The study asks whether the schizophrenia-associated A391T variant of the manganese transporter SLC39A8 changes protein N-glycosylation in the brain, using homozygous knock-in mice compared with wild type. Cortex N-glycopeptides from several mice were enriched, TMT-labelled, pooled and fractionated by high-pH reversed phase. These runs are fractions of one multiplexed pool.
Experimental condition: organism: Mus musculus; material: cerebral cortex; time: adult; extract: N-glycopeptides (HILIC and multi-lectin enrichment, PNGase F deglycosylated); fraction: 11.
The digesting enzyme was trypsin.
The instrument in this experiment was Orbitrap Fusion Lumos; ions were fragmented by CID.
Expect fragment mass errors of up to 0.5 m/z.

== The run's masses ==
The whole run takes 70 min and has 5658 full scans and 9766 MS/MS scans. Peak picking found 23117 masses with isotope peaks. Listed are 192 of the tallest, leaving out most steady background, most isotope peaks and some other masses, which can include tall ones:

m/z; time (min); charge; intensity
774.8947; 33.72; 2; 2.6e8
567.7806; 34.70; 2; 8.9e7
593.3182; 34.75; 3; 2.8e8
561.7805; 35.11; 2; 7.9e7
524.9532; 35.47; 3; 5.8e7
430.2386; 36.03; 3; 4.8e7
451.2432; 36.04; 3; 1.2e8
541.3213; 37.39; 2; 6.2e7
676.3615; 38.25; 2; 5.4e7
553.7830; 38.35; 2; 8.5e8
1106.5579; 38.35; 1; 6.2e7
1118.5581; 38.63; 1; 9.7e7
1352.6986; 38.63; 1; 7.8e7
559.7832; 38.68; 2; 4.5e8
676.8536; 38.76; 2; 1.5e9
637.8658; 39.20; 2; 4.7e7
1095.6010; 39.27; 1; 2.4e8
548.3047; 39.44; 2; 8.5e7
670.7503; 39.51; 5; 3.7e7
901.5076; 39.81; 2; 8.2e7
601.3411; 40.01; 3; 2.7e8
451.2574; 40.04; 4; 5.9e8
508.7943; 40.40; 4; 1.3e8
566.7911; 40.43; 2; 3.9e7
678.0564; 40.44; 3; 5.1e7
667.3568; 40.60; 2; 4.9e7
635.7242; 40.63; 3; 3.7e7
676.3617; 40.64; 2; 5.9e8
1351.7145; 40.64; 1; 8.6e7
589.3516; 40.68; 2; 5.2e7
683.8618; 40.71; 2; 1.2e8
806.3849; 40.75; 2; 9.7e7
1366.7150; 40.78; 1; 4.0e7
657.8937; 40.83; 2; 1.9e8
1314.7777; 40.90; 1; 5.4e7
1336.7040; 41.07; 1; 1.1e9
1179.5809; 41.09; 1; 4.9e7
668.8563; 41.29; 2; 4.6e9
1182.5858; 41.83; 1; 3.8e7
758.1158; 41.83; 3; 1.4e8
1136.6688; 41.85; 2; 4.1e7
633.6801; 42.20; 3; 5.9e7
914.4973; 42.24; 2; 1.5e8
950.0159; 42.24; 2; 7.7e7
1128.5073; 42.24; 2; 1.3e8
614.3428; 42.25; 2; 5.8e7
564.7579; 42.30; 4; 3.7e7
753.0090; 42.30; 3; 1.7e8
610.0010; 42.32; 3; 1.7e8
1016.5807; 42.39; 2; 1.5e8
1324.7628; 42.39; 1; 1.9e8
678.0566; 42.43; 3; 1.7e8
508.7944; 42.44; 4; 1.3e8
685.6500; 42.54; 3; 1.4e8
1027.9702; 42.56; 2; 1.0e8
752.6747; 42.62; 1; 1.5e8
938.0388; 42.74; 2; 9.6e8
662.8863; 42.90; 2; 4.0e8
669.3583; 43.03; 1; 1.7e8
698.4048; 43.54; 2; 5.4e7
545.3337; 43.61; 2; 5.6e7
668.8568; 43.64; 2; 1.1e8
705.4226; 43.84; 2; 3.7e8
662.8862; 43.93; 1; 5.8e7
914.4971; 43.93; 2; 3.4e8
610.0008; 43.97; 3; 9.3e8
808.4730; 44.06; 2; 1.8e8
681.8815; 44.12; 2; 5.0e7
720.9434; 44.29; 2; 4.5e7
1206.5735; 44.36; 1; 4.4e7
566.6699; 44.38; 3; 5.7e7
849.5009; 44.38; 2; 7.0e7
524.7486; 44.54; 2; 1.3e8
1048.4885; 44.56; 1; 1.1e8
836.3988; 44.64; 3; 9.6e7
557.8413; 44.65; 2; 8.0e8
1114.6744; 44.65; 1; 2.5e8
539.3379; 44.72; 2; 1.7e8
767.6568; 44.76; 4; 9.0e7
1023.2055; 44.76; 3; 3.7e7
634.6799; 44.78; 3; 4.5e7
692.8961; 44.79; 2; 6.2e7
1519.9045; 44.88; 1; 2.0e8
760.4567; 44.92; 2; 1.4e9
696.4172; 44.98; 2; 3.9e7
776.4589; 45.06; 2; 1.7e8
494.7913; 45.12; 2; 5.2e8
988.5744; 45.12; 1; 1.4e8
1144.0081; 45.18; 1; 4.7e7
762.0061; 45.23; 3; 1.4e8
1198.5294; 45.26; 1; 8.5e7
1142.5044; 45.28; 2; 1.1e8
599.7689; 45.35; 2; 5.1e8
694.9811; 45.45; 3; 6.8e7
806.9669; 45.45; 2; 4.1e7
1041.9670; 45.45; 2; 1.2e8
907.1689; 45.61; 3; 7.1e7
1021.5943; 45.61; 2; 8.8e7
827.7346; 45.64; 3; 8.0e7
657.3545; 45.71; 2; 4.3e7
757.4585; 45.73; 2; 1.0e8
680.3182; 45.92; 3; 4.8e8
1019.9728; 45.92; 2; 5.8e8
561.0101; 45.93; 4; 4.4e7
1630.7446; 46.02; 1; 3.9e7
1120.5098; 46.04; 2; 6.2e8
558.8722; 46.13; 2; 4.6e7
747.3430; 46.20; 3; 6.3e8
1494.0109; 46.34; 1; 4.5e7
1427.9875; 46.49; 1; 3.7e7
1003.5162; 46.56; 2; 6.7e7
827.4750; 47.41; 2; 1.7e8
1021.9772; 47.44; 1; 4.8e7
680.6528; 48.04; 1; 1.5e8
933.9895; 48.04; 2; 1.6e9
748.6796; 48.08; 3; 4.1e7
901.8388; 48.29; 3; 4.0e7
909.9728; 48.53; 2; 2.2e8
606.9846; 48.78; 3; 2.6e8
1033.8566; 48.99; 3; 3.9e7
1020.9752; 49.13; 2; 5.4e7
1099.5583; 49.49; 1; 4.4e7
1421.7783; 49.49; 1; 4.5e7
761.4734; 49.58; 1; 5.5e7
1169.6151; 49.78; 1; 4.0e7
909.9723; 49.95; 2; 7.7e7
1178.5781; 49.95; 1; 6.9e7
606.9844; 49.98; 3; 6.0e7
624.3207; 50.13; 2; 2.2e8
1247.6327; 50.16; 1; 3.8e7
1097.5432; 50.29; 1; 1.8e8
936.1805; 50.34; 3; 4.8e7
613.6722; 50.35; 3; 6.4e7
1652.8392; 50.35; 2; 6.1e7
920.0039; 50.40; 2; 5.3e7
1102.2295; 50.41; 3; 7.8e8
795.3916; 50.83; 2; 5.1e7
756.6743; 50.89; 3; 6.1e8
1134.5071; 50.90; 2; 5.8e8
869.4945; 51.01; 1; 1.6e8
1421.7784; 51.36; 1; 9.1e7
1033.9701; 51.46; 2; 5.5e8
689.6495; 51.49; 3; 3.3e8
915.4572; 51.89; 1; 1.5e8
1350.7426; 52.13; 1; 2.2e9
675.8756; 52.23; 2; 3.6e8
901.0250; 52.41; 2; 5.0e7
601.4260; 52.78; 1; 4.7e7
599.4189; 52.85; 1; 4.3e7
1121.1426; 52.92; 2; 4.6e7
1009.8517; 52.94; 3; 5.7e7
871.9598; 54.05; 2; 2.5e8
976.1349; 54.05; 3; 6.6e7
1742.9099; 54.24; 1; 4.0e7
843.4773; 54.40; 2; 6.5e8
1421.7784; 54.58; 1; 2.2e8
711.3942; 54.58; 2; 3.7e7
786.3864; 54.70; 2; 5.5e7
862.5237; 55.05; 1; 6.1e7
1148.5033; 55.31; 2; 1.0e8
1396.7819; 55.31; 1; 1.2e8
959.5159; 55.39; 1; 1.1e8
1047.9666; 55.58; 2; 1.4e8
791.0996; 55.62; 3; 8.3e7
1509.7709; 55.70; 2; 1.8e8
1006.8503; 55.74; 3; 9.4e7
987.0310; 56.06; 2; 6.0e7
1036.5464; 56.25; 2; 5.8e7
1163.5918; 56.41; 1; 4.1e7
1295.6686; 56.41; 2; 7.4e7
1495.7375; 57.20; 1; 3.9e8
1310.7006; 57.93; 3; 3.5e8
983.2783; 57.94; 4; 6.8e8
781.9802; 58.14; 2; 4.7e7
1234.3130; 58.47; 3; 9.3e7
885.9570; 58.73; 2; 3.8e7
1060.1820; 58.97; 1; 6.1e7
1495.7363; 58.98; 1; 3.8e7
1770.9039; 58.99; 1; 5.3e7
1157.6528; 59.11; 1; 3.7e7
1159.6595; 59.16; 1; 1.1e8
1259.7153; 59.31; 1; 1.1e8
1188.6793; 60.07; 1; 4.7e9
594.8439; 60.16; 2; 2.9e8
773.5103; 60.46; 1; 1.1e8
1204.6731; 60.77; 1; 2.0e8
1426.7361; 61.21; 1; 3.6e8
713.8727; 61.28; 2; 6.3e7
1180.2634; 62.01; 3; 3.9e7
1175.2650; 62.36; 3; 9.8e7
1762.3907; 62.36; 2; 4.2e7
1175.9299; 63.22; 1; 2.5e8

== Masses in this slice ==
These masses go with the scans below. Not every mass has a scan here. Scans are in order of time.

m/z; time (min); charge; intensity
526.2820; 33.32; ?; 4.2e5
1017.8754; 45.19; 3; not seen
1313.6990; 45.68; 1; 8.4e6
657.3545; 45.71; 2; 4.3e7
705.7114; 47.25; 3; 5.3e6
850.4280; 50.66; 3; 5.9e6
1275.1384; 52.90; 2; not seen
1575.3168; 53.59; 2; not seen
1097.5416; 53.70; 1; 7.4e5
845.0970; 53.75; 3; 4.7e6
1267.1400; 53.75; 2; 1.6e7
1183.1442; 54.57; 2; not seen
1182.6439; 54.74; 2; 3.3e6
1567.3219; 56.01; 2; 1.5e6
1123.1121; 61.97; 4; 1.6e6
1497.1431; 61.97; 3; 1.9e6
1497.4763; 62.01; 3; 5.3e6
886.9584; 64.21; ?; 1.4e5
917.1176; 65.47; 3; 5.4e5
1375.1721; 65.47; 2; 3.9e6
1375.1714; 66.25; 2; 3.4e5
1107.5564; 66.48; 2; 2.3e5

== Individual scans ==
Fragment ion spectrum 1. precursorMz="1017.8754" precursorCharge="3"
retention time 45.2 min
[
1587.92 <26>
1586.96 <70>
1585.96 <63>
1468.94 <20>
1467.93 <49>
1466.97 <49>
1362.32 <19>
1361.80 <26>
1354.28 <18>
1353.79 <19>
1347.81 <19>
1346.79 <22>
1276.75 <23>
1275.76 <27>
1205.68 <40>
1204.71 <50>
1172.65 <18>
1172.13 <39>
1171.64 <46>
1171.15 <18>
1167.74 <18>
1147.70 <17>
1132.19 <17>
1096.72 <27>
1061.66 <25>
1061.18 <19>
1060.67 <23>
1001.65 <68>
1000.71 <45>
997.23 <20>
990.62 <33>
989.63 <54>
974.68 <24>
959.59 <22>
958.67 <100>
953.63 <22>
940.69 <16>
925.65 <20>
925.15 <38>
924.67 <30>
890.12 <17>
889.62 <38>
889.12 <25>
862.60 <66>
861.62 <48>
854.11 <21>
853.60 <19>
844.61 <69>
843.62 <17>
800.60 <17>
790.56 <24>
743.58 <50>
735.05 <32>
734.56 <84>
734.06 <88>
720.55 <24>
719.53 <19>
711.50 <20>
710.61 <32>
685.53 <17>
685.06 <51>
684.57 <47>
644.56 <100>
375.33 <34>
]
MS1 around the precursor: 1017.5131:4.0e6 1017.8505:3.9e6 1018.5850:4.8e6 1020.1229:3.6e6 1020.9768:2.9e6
What each peak is:
y7	719.53
y8 +A	790.56
y9 +A	861.62
y11 +GA	989.63
y12 +A	1060.67
y13 +S	1147.70
y14 +G	1204.71
y15 +A	1275.76
y16 +A	1346.79
y19 +PAA	1585.96
b5	844.61
b12(2+)	684.57
b13 +V	1466.97
b13(2+)	734.06
b16(2+) +PAA	853.60
b17(2+) +A	889.12
b18(2+) +A	924.67
y11 13C	990.62
y14 13C	1205.68
y15 13C	1276.75
y16 13C	1347.81
b13 13C	1467.93
y19 13C	1586.96
Peptide candidates:
1) [+229.1629]-TPYRPPAAGVGAVPAAAAGSAGAAASLGN[+0.9840]ATR: medium

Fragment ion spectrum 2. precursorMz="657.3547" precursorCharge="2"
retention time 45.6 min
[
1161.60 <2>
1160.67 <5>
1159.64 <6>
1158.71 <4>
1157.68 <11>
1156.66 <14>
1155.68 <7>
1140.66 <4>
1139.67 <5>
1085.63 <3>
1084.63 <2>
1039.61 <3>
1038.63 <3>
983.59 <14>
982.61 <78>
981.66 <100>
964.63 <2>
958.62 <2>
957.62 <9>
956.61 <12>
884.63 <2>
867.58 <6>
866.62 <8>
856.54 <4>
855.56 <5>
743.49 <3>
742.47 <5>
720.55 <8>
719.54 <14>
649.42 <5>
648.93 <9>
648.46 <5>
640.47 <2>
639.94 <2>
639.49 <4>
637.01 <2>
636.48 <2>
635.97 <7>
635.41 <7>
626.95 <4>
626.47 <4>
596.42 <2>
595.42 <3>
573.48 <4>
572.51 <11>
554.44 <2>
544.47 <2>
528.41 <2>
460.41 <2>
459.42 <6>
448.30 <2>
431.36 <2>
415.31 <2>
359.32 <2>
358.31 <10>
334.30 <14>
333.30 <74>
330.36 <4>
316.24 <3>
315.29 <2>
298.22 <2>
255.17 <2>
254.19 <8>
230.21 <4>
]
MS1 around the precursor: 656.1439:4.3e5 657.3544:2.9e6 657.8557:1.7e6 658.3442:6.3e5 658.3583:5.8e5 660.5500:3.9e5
What each peak is:
y3 +GTR	333.30
y5 +FN[+0.9840]	595.42
y5(2+)	298.22
y6 +F	742.47
y7 +L	855.56
y8 +T	956.61
b1 +[+229.1629]-Q	358.31
b2 +T	459.42
b3 +L	572.51
b4 +F	719.54
b5 +F	866.62
b6 +N[+0.9840]	981.66
b7 +G	1038.63
b8 +T	1139.67
y3-H2O	315.29
y3-NH3	316.24
b3-H2O	554.44
b6-NH3	964.63
a1	330.36
a3	544.47
precursor-H2O(2+)	648.46
b1 13C	359.32
b2 13C	460.41
b3 13C	573.48
b4 13C	720.55
y6 13C	743.49
y7 13C	856.54
y8 13C	957.62
b6 13C	982.61
b8 13C	1140.66
Peptide candidates:
1) [+229.1629]-QTLFFN[+0.9840]GTR: high

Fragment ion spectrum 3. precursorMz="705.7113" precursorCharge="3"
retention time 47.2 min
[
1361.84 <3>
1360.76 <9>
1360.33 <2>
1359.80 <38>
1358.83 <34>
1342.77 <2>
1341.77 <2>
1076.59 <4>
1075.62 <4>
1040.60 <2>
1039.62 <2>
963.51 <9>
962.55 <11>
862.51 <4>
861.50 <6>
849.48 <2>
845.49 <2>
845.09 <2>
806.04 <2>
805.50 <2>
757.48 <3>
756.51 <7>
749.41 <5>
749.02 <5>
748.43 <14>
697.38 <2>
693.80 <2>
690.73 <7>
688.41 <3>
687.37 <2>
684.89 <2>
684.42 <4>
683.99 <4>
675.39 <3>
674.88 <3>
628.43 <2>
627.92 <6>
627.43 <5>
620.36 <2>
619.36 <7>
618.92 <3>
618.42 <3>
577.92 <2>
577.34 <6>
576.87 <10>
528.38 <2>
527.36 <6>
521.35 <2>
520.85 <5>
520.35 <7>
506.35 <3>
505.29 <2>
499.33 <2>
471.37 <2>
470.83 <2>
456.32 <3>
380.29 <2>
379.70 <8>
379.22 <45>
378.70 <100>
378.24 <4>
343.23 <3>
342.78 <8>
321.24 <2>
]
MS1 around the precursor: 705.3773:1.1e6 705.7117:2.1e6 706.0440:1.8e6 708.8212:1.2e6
What each peak is:
y4	505.29
y5 +N	619.36
y6 +E	748.43
y7 +L	861.50
y8 +T	962.55
y9 +I	1075.62
y12 +PSV	1358.83
b4(2+)	321.24
b5 +D	756.51
b5(2+)	378.70
b7(2+) +PS	470.83
b8 +V	1039.62
b8(2+)	520.35
b9(2+) +I	576.87
b10(2+) +T	627.43
b11(2+) +L	683.99
b2-NH3	456.32
b3-NH3	527.36
b10-H2O(2+)	618.42
b3-NH3 13C	528.38
y5 13C	620.36
b5 13C	757.48
y7 13C	862.51
b8 13C	1040.60
Peptide candidates:
1) [+229.1629]-RSAPDPSVITLENSWGR as its M+1 isotope: medium
2) [+229.1629]-RSAPDPSVITLEN[+0.9840]SWGR: very low

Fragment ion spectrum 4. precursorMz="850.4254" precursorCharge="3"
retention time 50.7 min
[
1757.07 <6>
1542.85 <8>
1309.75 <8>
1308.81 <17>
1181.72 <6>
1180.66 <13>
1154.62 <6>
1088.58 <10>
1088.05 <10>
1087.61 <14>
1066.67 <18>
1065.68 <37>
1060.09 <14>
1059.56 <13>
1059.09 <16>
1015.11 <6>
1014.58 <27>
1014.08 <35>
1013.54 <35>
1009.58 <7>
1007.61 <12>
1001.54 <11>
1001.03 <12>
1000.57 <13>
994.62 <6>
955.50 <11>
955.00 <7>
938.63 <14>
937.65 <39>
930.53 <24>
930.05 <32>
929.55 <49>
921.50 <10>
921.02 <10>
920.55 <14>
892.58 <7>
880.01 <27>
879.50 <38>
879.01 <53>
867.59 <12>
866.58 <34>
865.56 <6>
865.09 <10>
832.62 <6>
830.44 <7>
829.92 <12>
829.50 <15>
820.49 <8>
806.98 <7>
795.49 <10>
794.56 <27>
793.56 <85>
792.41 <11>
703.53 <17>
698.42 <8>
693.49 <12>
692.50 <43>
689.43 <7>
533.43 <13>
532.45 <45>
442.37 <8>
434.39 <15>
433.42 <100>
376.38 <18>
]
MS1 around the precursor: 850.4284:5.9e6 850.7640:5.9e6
What each peak is:
y1 +K[+229.1629]	376.38
y2 +G	433.42
y3 +V	532.45
y4 +C[+57.0215]	692.50
y5 +T	793.56
y6 +V	892.58
y7 +N[+0.9840]	1007.61
y8 +M[+15.9949]	1154.62
y13(2+)	806.98
b2 +[+229.1629]-VI	442.37
b4 +NF	703.53
b5 +Y	866.58
b6 +A	937.65
b7 +G	994.62
b8 +A	1065.68
b9 +N[+0.9840]	1180.66
b10 +Q	1308.81
b11(2+) +S	698.42
b12 +M[+15.9949]	1542.85
b13(2+) +N[+0.9840]	829.50
b14 +V	1757.07
b14(2+)	879.01
b15(2+) +T	929.55
b16(2+) +C[+57.0215]	1009.58
b17(2+) +V	1059.09
b18(2+) +G	1087.61
b11-H2O(2+)	689.43
b13-H2O(2+)	820.49
b16-H2O(2+)	1000.57
b6-NH3 or b15-H2O(2+)	920.55
y2 13C	434.39
y3 13C	533.43
y4 13C	693.49
y5 13C	794.56
b5 13C	867.59
b6 13C	938.63
b8 13C	1066.67
b9 13C	1181.72
b10 13C	1309.75
Peptide candidates:
1) [+229.1629]-VINFYAGAN[+0.9840]QSM[+15.9949]N[+0.9840]VTC[+57.0215]VGK[+229.1629]: fairly high

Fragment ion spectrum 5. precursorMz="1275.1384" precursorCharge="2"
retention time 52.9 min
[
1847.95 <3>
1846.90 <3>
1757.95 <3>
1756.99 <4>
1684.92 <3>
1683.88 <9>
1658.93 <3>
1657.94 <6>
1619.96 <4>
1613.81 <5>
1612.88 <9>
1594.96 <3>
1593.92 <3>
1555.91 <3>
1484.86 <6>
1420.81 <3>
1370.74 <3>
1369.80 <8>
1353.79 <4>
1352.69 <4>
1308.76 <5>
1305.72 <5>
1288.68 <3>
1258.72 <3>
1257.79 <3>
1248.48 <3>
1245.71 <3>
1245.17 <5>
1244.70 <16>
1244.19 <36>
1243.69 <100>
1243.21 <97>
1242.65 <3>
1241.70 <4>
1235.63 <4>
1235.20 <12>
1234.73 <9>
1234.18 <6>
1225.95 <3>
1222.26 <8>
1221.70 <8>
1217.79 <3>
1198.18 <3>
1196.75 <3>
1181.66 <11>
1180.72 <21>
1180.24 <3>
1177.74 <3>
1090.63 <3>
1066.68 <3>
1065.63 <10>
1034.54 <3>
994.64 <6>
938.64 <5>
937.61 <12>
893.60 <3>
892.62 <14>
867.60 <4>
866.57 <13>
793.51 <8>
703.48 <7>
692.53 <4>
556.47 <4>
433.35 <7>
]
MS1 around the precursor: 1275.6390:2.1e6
The same neutral mass as scan 4, at another charge, but 2 min later. Shared peaks include scan 4's b8, b9, b10, b14, y2, y4, y5 and y6.
What each peak is:
y2 +GK[+229.1629]	433.35
y4 +C[+57.0215]V	692.53
y5 +T	793.51
y6 +V	892.62
y9 +SM[+15.9949]N[+0.9840]	1241.70
y10 +Q	1369.80
y11 +N[+0.9840]	1484.86
y12 +A	1555.91
y13 +G	1612.88
y14 +A	1683.88
y15 +Y	1846.90
b3 +[+229.1629]-VIN	556.47
b4 +F	703.48
b5 +Y	866.57
b6 +A	937.61
b7 +G	994.64
b8 +A	1065.63
b9 +N[+0.9840]	1180.72
b10 +Q	1308.76
b13 +SM[+15.9949]N[+0.9840]	1657.94
b14 +V	1756.99
y10-NH3	1352.69
b5 13C	867.60
y6 13C	893.60
b6 13C	938.64
b8 13C	1066.68
b9 13C	1181.66
y9 13C	1242.65
y10 13C	1370.74
y13 13C	1613.81
b13 13C	1658.93
y14 13C	1684.92
b14 13C	1757.95
y15 13C	1847.95
Peptide candidates:
1) [+229.1629]-VINFYAGAN[+0.9840]QSM[+15.9949]N[+0.9840]VTC[+57.0215]VGK[+229.1629]: high

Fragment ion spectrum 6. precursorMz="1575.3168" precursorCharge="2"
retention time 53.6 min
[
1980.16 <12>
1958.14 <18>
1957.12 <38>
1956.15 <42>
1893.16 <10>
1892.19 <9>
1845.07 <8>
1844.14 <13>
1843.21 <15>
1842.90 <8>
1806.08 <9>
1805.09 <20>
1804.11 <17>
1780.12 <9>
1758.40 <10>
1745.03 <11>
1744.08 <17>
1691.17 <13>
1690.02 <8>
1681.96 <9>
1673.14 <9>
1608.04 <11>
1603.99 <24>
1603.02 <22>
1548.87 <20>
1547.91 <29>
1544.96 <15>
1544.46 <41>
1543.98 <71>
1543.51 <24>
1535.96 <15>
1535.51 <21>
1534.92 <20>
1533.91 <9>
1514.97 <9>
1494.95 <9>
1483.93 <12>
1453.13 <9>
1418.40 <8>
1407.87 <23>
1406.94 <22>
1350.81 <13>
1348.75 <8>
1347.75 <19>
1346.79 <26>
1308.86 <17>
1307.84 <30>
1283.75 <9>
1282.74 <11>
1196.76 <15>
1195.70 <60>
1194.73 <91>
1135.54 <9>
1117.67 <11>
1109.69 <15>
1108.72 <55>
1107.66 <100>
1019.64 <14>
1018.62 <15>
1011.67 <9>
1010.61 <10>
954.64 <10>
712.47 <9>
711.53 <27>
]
What each peak is:
y4	711.53
y7 +PSN[+0.9840]	1010.61
y8 +P	1107.66
y9 +S	1194.73
y10 +I	1307.84
y11 +V	1406.94
y13 +PV	1603.02
y14 +S	1690.02
y15 +N	1804.11
b7	1018.62
b8 +V	1117.67
b10 +ND	1346.79
b12 +NS	1547.91
b14 +PV	1744.08
b16 +VI	1956.15
y4 13C	712.47
y8 13C	1108.72
y9 13C	1195.70
y10 13C	1308.86
b10 13C	1347.75
y11 13C	1407.87
b12 13C	1548.87
y13 13C	1603.99
b14 13C	1745.03
y15 13C	1805.09
b16 13C	1957.12
Peptide candidates:
1) [+229.1629]-VTINVM[+15.9949]DVNDNSPVVISPPSN[+0.9840]TSFK[+229.1629]: medium

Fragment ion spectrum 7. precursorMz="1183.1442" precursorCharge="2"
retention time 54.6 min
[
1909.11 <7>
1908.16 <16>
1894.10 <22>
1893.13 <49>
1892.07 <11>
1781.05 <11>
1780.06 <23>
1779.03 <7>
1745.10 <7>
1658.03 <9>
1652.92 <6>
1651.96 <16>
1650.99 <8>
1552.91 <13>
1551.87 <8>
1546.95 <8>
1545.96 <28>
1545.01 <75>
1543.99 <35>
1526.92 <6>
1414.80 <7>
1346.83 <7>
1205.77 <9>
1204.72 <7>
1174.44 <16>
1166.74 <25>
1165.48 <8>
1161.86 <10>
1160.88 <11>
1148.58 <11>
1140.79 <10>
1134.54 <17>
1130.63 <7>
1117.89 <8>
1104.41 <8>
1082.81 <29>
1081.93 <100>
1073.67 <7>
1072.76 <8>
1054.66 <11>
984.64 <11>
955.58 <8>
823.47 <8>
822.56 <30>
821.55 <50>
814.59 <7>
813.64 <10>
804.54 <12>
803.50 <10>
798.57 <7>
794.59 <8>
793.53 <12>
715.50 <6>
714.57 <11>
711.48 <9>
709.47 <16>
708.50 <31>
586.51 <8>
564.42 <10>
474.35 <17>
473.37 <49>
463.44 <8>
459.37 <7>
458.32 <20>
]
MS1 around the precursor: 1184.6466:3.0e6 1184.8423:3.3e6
What each peak is:
y2 +PK[+229.1629]	473.37
y3 +L	586.51
y4 +Q	714.57
y5 +V	813.64
y8 +SME	1160.88
y10 +GQ[+0.9840]	1346.83
y12 +PT	1545.01
y13 +L	1658.03
y14 +S	1745.10
y15 +Y	1908.16
b2 +[+229.1629]-LN[+0.9840]	458.32
b4 +YS	708.50
b5 +L	821.55
b9	1205.77
b12 +SME	1552.91
b13 +V	1651.96
b14 +Q	1780.06
b15 +L	1893.13
y12-H2O	1526.92
b5-H2O	803.50
b5-NH3	804.54
a5	793.53
precursor-H2O(2+)	1174.44
b2 13C	459.37
y2 13C	474.35
b4 13C	709.47
y4 13C	715.50
b5 13C	822.56
y8 13C	1161.86
y12 13C	1545.96
b13 13C	1652.92
b14 13C	1781.05
b15 13C	1894.10
y15 13C	1909.11
Peptide candidates:
1) [+229.1629]-LN[+0.9840]YSLPTGQ[+0.9840]SMEVQLPK[+229.1629]: medium
2) [+229.1629]-LN[+0.9840]YSLPTGQSMEVQLPK[+229.1629] as its M+1 isotope: very low

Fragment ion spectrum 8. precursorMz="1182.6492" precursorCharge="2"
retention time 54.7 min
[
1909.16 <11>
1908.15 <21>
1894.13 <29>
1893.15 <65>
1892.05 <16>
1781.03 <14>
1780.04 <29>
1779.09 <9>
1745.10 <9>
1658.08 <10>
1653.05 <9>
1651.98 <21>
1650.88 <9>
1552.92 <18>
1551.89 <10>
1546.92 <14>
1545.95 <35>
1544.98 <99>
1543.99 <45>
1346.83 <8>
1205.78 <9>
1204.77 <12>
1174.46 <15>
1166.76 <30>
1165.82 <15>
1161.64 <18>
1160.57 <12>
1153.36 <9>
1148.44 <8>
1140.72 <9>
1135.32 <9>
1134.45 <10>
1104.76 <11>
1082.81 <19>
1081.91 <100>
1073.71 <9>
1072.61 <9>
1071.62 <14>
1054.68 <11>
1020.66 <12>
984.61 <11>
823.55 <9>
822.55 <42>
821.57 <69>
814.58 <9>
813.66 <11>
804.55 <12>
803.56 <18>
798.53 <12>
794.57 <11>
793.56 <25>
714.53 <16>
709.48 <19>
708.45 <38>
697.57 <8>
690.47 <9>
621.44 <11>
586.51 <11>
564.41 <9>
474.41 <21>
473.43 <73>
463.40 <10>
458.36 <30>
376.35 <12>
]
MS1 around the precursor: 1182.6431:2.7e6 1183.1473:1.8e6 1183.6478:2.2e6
What each peak is:
y1 +K[+229.1629]	376.35
y2 +P	473.43
y3 +L	586.51
y4 +Q	714.53
y5 +V	813.66
y7 +ME	1073.71
y12	1543.99
b2 +[+229.1629]-LN[+0.9840]	458.36
b3 +Y	621.44
b4 +S	708.45
b5 +L	821.57
b9	1204.77
b12 +SME	1551.89
b13 +V	1650.88
b14 +Q	1779.09
b15 +L	1892.05
y4-NH3	697.57
b4-H2O	690.47
b5-H2O	803.56
a5	793.56
y2 13C	474.41
b4 13C	709.48
b5 13C	822.55
b9 13C	1205.78
Peptide candidates:
1) [+229.1629]-LN[+0.9840]YSLPTGQSMEVQLPK[+229.1629]: fairly high

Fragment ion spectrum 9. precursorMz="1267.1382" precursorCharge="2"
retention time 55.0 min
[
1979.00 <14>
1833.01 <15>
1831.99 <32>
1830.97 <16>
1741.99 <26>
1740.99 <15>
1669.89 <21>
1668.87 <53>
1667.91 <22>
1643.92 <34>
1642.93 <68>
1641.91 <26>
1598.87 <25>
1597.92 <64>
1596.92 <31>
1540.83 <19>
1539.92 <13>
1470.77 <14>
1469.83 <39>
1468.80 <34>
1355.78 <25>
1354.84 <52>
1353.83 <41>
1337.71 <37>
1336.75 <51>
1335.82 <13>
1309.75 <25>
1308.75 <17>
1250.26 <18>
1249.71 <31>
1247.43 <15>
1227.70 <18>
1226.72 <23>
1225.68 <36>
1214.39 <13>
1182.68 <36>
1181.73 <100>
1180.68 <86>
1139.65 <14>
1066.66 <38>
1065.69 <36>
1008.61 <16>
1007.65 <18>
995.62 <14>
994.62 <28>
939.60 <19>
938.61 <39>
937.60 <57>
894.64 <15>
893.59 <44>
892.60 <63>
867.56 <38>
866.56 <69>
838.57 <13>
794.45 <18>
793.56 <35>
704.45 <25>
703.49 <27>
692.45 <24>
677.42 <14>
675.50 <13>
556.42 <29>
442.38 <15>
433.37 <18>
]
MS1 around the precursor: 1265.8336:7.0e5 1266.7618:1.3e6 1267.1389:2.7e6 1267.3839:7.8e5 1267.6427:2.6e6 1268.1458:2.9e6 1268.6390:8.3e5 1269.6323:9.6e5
Compared with scan 4, the neutral mass is about 15.99 Da lighter. The peaks in common include that scan's b8, b9, b10, y2, y4, y5, y6 and y7. Shifted by that mass: that scan's b14 to 1740.99.
What each peak is:
y2 +GK[+229.1629]	433.37
y4 +C[+57.0215]V	692.45
y5 +T	793.56
y6 +V	892.60
y7 +N[+0.9840]	1007.65
y9 +SM	1225.68
y10 +Q	1353.83
y10(2+)	677.42
y11 +N[+0.9840]	1468.80
y12 +A	1539.92
y13 +G	1596.92
y14 +A	1667.91
y15 +Y	1830.97
b2 +[+229.1629]-VI	442.38
b3 +N	556.42
b4 +F	703.49
b5 +Y	866.56
b6 +A	937.60
b7 +G	994.62
b8 +A	1065.69
b9 +N[+0.9840]	1180.68
b10 +Q	1308.75
b13 +SMN[+0.9840]	1641.91
b14 +V	1740.99
y10-H2O	1335.82
y10-NH3	1336.75
a4	675.50
a5	838.57
y5 13C	794.45
b5 13C	867.56
y6 13C	893.59
b6 13C	938.61
b7 13C	995.62
y9 13C	1226.72
y10-NH3 13C	1337.71
y11 13C	1469.83
Peptide candidates:
1) [+229.1629]-VINFYAGAN[+0.9840]QSMN[+0.9840]VTC[+57.0215]VGK[+229.1629]: high

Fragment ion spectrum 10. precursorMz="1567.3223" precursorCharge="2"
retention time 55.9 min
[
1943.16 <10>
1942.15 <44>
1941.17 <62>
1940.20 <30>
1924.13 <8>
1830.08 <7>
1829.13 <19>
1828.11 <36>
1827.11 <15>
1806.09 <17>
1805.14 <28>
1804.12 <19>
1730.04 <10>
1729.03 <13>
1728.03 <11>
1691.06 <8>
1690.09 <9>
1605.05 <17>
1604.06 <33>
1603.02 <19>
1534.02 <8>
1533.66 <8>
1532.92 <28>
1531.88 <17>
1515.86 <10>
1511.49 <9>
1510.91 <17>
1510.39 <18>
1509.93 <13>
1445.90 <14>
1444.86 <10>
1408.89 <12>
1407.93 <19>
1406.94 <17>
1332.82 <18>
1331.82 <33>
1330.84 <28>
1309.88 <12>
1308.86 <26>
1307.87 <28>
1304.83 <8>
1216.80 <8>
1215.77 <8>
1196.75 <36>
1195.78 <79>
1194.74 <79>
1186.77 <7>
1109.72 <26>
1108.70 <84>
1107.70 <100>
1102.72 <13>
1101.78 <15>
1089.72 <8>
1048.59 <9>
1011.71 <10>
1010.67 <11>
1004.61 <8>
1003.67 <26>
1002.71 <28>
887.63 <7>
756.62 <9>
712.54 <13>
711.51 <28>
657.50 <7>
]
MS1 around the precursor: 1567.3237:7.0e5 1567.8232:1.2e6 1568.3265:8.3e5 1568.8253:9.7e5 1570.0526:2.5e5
What each peak is:
y4	711.51
y7 +PSN[+0.9840]	1010.67
y8 +P	1107.70
y9 +S	1194.74
y10 +I	1307.87
y11 +V	1406.94
y13 +PV	1603.02
y14 +S	1690.09
y15 +N	1804.12
b4	657.50
b5 +V	756.62
b6 +M	887.63
b7 +D	1002.71
b8 +V	1101.78
b9 +N	1215.77
b10 +D	1330.84
b11 +N	1444.86
b12 +S	1531.88
b14 +PV	1728.03
b15 +V	1827.11
b16 +I	1940.20
y8-H2O	1089.72
y4 13C	712.54
b8 13C	1102.72
y8 13C	1108.70
y10 13C	1308.86
y14 13C	1691.06
b14 13C	1729.03
Peptide candidates:
1) [+229.1629]-VTINVMDVNDNSPVVISPPSN[+0.9840]TSFK[+229.1629]: fairly high

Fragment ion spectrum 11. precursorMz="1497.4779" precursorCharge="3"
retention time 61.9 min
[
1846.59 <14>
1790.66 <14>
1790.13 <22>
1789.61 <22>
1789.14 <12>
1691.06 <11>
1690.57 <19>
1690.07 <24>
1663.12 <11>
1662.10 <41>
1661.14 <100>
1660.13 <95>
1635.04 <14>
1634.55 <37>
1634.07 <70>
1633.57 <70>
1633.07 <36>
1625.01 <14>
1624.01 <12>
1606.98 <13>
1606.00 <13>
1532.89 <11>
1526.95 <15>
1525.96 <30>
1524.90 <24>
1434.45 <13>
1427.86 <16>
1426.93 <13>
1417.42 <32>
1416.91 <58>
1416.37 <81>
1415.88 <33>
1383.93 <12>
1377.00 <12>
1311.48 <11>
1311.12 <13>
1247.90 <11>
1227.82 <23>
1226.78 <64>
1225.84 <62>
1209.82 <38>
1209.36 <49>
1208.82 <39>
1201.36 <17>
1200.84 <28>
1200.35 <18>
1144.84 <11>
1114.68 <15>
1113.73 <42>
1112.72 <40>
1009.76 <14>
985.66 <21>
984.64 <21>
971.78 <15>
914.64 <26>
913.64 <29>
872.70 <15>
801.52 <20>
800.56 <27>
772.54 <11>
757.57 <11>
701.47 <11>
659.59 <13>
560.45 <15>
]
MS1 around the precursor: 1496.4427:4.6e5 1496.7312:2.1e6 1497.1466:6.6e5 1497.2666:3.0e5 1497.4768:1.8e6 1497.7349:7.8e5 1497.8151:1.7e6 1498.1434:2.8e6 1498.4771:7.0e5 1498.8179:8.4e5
What each peak is:
y3 +ALK[+229.1629]	560.45
y4 +V	659.59
y6 +NV	872.70
y7 +V	971.78
y9 +YI	1247.90
y10 +E	1377.00
y13 +PGE	1660.13
y17(2+)	1144.84
y18(2+) +Q[+0.9840]	1209.36
y21(2+) +SFN[+0.9840]	1383.93
y22(2+) +T	1434.45
y26(2+)	1633.57
y27(2+) +L	1690.07
y29(2+) +AQ	1789.61
b5	701.47
b6 +V	800.56
b7 +I	913.64
b8 +A	984.64
b9 +Q	1112.72
b10 +L	1225.84
b13 +PSD	1524.90
b14 +V	1624.01
b23(2+)	1416.37
y18-H2O(2+)	1200.35
b14-H2O	1606.00
a6	772.54
y13 13C	1661.14
Peptide candidates:
1) [+229.1629]-NNEGGVIAQLPSDVTSFN[+0.9840]Q[+0.9840]TGLK[+229.1629]PGEEYIVNVVALK[+229.1629]: medium
2) [+229.1629]-NNEGGVIAQLPSDVTSFN[+0.9840]QTGLK[+229.1629]PGEEYIVNVVALK[+229.1629] as its M+1 isotope: very low

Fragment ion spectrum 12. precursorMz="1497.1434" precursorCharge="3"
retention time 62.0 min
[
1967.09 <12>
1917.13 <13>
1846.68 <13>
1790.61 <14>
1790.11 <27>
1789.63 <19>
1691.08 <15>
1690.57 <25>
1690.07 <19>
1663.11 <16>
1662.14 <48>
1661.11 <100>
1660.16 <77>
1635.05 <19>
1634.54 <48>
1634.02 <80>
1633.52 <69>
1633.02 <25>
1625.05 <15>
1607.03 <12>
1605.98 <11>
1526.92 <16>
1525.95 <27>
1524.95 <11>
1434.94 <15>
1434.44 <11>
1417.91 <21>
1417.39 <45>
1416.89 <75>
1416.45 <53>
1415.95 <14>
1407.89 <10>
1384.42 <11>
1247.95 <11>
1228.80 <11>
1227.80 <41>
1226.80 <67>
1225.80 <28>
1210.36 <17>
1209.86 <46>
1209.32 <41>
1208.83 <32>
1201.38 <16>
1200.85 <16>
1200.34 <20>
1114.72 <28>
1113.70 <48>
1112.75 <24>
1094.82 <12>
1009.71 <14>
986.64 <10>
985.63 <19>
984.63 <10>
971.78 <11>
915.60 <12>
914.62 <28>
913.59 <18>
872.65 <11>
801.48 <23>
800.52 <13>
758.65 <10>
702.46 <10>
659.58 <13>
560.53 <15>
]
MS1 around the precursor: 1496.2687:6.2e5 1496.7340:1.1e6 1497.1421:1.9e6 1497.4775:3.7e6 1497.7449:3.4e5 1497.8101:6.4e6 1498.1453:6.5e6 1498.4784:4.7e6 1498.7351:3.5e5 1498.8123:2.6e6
What each peak is:
y3 +ALK[+229.1629]	560.53
y4 +V	659.58
y5 +V	758.65
y6 +N	872.65
y7 +V	971.78
y9 +YI	1247.95
y13	1660.16
y18(2+)	1208.83
y26(2+)	1633.02
b6	800.52
b7 +I	913.59
b8 +A	984.63
b9 +Q	1112.75
b10 +L	1225.80
b13 +PSD	1524.95
b23(2+)	1415.95
b14-H2O	1605.98
b14-NH3	1607.03
Peptide candidates:
1) [+229.1629]-NNEGGVIAQLPSDVTSFN[+0.9840]QTGLK[+229.1629]PGEEYIVNVVALK[+229.1629]: very low
2) [+229.1629]-NN[+0.9840]EGGVIAQLPSDVTSFNQTGLK[+229.1629]PGEEYIVNVVALK[+229.1629]: very low
3) [+229.1629]-N[+0.9840]NEGGVIAQLPSDVTSFNQTGLK[+229.1629]PGEEYIVNVVALK[+229.1629]: very low

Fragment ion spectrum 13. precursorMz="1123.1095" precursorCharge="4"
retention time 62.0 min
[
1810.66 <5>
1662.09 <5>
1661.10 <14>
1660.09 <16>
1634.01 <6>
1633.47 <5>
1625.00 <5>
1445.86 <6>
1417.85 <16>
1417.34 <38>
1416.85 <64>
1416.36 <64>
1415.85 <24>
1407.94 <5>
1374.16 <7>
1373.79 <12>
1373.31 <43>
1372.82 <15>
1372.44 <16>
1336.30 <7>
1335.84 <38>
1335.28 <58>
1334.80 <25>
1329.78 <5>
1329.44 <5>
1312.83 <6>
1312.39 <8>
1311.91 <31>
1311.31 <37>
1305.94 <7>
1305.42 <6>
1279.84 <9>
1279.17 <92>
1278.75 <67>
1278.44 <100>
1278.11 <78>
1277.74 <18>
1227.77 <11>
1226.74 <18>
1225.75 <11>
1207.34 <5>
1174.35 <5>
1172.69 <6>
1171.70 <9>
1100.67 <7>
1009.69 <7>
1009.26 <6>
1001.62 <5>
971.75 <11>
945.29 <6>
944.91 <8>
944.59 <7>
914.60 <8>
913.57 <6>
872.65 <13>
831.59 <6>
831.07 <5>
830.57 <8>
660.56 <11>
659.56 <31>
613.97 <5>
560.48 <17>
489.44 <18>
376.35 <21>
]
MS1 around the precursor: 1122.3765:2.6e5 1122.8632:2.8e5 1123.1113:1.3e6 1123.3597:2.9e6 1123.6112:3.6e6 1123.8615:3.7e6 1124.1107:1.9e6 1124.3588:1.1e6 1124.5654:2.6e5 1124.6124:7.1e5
What each peak is:
y1 +K[+229.1629]	376.35
y2 +L	489.44
y3 +A	560.48
y4 +V	659.56
y6 +NV	872.65
y7 +V	971.75
y13	1660.09
y13(2+)	830.57
y14(2+) +K[+229.1629]	1009.26
b7	914.60
b10 +AQL	1226.74
b10(2+)	613.97
b14	1625.00
b23(2+)	1415.85
b21-H2O(2+)	1171.70
y4 13C	660.56
b10 13C	1227.77
y13 13C	1661.10
Peptide candidates:
1) [+229.1629]-N[+0.9840]NEGGVIAQLPSDVTSFNQTGLK[+229.1629]PGEEYIVNVVALK[+229.1629]: low
2) [+229.1629]-NN[+0.9840]EGGVIAQLPSDVTSFNQTGLK[+229.1629]PGEEYIVNVVALK[+229.1629]: very low
3) [+229.1629]-NNEGGVIAQ[+0.9840]LPSDVTSFNQTGLK[+229.1629]PGEEYIVNVVALK[+229.1629]: very low
4) [+229.1629]-NNEGGVIAQLPSDVTSFN[+0.9840]QTGLK[+229.1629]PGEEYIVNVVALK[+229.1629]: very low

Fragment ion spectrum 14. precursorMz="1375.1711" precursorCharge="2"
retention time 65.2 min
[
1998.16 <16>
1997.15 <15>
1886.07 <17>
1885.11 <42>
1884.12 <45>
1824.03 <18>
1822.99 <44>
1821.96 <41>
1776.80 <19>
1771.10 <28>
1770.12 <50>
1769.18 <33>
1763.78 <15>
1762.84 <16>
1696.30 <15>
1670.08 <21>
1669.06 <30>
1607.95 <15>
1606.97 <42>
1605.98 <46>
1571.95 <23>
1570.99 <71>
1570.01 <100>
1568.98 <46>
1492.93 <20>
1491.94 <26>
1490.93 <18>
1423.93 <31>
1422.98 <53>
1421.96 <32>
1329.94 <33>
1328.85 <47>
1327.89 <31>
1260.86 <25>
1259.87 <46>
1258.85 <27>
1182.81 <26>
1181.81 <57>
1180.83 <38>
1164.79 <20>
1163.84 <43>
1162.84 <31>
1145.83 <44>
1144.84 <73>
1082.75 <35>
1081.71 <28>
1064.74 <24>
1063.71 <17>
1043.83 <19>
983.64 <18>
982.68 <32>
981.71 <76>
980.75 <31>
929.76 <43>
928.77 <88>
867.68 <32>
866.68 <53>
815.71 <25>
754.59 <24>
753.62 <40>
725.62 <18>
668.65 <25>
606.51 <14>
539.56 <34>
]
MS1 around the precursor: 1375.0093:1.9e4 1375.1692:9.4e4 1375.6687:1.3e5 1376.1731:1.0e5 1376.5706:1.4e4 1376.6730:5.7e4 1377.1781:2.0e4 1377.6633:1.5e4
What each peak is:
y2 +YK[+229.1629]	539.56
y3 +E	668.65
y4 +F	815.71
y5 +L	928.77
y6 +D	1043.83
y7 +T	1144.84
y8 +N[+0.9840]	1259.87
y9 +Y	1422.98
y10 +F	1570.01
y11 +V	1669.06
y12 +T	1770.12
y13 +N	1884.12
y14 +I	1997.15
b3 +[+229.1629]-N[+0.9840]C[+57.0215]T	606.51
b4 +F	753.62
b5 +I	866.68
b6 +N	980.75
b7 +T	1081.71
b8 +V	1180.83
b9 +F	1327.89
b10 +Y	1490.93
b11 +N[+0.9840]	1605.98
b13 +TD	1821.96
b7-H2O	1063.71
b7-NH3	1064.74
b8-H2O	1162.84
b8-NH3	1163.84
a4	725.62
b4 13C	754.59
b5 13C	867.68
y5 13C	929.76
y7 13C	1145.83
b8-NH3 13C	1164.79
y8 13C	1260.86
y9 13C	1423.93
y10 13C	1570.99
b11 13C	1606.97
y11 13C	1670.08
y12 13C	1771.10
b13 13C	1822.99
y13 13C	1885.11
y14 13C	1998.16
Peptide candidates:
1) [+229.1629]-N[+0.9840]C[+57.0215]TFINTVFYN[+0.9840]TDLFEYK[+229.1629]: fairly high
2) [+229.1629]-N[+0.9840]C[+57.0215]TFIN[+0.9840]TVFYNTDLFEYK[+229.1629]: very low

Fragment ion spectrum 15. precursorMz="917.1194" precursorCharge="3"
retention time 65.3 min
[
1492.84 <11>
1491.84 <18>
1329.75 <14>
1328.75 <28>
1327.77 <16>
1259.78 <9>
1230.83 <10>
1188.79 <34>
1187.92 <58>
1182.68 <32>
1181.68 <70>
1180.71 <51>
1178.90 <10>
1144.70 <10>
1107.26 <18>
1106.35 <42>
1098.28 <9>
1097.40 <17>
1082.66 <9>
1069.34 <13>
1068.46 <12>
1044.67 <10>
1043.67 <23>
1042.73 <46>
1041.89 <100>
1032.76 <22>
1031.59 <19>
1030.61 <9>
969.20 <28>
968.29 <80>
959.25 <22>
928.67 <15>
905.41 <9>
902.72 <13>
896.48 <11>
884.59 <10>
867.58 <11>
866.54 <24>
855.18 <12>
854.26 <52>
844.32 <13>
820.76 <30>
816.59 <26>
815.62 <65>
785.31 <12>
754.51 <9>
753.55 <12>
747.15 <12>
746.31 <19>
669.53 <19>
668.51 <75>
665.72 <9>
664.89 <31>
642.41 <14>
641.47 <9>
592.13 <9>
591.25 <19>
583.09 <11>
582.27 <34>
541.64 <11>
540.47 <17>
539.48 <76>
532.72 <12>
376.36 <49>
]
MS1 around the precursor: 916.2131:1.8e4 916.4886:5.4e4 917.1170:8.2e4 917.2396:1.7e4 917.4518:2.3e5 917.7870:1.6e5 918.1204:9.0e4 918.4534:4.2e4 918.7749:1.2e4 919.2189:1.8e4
Same neutral mass as scan 14, at another charge and at about the same time. A modification may sit on another residue here, which would move the fragments between the two sites. Shared peaks include scan 14's b4, b5, y2, y3, y4, y5, y6 and y7.
What each peak is:
y1 +K[+229.1629]	376.36
y2 +Y	539.48
y3 +E	668.51
y4 +F	815.62
y5 +L	928.67
y6 +D	1043.67
y7 +T	1144.70
y10(2+) +FYN	785.31
b4	753.55
b5 +I	866.54
b7 +N[+0.9840]T	1082.66
b8 +V	1181.68
b9 +F	1328.75
b9(2+)	664.89
b10 +Y	1491.84
b10(2+)	746.31
b12(2+) +NT	854.26
b14(2+) +DL	968.29
b15(2+) +F	1041.89
b16(2+) +E	1106.35
b17(2+) +Y	1187.92
b13-H2O(2+)	902.72
b14-H2O(2+)	959.25
b15-H2O(2+)	1032.76
y2 13C	540.47
y3 13C	669.53
y4 13C	816.59
b5 13C	867.58
y6 13C	1044.67
b8 13C	1182.68
b9 13C	1329.75
b10 13C	1492.84
Peptide candidates:
1) [+229.1629]-N[+0.9840]C[+57.0215]TFIN[+0.9840]TVFYNTDLFEYK[+229.1629]: fairly high

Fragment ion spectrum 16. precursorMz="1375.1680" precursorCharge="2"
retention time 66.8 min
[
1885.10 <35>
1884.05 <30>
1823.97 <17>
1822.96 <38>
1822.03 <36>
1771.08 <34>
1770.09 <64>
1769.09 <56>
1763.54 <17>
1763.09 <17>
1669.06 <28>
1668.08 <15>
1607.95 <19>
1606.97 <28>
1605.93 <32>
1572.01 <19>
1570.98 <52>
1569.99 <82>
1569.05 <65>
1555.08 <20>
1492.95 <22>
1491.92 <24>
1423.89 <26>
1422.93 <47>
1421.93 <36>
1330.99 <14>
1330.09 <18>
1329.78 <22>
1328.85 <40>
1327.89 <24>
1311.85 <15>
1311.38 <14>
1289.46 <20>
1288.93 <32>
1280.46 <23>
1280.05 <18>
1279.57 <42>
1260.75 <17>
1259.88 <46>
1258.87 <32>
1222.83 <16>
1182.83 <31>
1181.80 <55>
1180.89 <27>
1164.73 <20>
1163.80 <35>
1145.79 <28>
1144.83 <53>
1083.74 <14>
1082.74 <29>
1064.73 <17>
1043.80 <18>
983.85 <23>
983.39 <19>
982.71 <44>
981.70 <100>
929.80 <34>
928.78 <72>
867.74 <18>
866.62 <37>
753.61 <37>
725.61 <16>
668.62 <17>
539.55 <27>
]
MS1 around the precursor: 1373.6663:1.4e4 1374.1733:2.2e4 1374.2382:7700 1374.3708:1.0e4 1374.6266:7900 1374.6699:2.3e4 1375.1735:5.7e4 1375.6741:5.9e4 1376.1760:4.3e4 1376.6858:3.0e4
The same precursor as scan 14, but 2 min later. A modification may sit on another residue here, which would move the fragments between the two sites. Recurring here: that scan's b11, b13, y2, y3, y5, y6, y7 and y13.
What each peak is:
y2 +YK[+229.1629]	539.55
y3 +E	668.62
y5 +LF	928.78
y6 +D	1043.80
y7 +T	1144.83
y8 +N	1258.87
y9 +Y	1421.93
y10 +F	1569.05
y11 +V	1668.08
y12 +T	1769.09
y13 +N[+0.9840]	1884.05
b4	753.61
b5 +I	866.62
b6 +N[+0.9840]	981.70
b7 +T	1082.74
b8 +V	1181.80
b9 +F	1328.85
b10 +Y	1491.92
b11 +N	1605.93
b13 +TD	1822.03
b7-H2O	1064.73
b8-H2O	1163.80
b9-NH3	1311.85
a4	725.61
b5 13C	867.74
y5 13C	929.80
b6 13C	982.71
b7 13C	1083.74
y7 13C	1145.79
b8 13C	1182.83
b9 13C	1329.78
b10 13C	1492.95
b11 13C	1606.97
y12 13C	1770.09
b13 13C	1822.96
y13 13C	1885.10
Peptide candidates:
1) [+229.1629]-N[+0.9840]C[+57.0215]TFIN[+0.9840]TVFYNTDLFEYK[+229.1629]: fairly high

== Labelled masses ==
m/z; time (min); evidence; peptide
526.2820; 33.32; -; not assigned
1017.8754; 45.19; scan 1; [+229.1629]-TPYRPPAAGVGAVPAAAAGSAGAAASLGN[+0.9840]ATR (uncertain)
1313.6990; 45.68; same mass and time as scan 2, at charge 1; [+229.1629]-QTLFFN[+0.9840]GTR
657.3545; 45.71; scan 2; [+229.1629]-QTLFFN[+0.9840]GTR
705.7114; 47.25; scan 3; [+229.1629]-RSAPDPSVITLENSWGR as its M+1 isotope (uncertain)
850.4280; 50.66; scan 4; [+229.1629]-VINFYAGAN[+0.9840]QSM[+15.9949]N[+0.9840]VTC[+57.0215]VGK[+229.1629]
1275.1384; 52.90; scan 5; [+229.1629]-VINFYAGAN[+0.9840]QSM[+15.9949]N[+0.9840]VTC[+57.0215]VGK[+229.1629]
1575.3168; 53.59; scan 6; [+229.1629]-VTINVM[+15.9949]DVNDNSPVVISPPSN[+0.9840]TSFK[+229.1629] (uncertain)
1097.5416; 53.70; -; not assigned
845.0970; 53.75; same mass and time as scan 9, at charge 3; [+229.1629]-VINFYAGAN[+0.9840]QSMN[+0.9840]VTC[+57.0215]VGK[+229.1629]
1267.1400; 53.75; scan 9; [+229.1629]-VINFYAGAN[+0.9840]QSMN[+0.9840]VTC[+57.0215]VGK[+229.1629]
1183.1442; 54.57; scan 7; [+229.1629]-LN[+0.9840]YSLPTGQ[+0.9840]SMEVQLPK[+229.1629] (uncertain)
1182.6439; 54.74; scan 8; [+229.1629]-LN[+0.9840]YSLPTGQSMEVQLPK[+229.1629]
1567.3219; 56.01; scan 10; [+229.1629]-VTINVMDVNDNSPVVISPPSN[+0.9840]TSFK[+229.1629]
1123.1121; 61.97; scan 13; [+229.1629]-N[+0.9840]NEGGVIAQLPSDVTSFNQTGLK[+229.1629]PGEEYIVNVVALK[+229.1629] (only a guess)
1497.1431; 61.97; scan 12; [+229.1629]-NNEGGVIAQLPSDVTSFN[+0.9840]QTGLK[+229.1629]PGEEYIVNVVALK[+229.1629] (only a guess)
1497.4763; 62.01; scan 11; [+229.1629]-NNEGGVIAQLPSDVTSFN[+0.9840]Q[+0.9840]TGLK[+229.1629]PGEEYIVNVVALK[+229.1629] (uncertain)
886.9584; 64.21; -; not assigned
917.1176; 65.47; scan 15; [+229.1629]-N[+0.9840]C[+57.0215]TFIN[+0.9840]TVFYNTDLFEYK[+229.1629]
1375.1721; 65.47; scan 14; [+229.1629]-N[+0.9840]C[+57.0215]TFINTVFYN[+0.9840]TDLFEYK[+229.1629] (site uncertain)
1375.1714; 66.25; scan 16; [+229.1629]-N[+0.9840]C[+57.0215]TFIN[+0.9840]TVFYNTDLFEYK[+229.1629]
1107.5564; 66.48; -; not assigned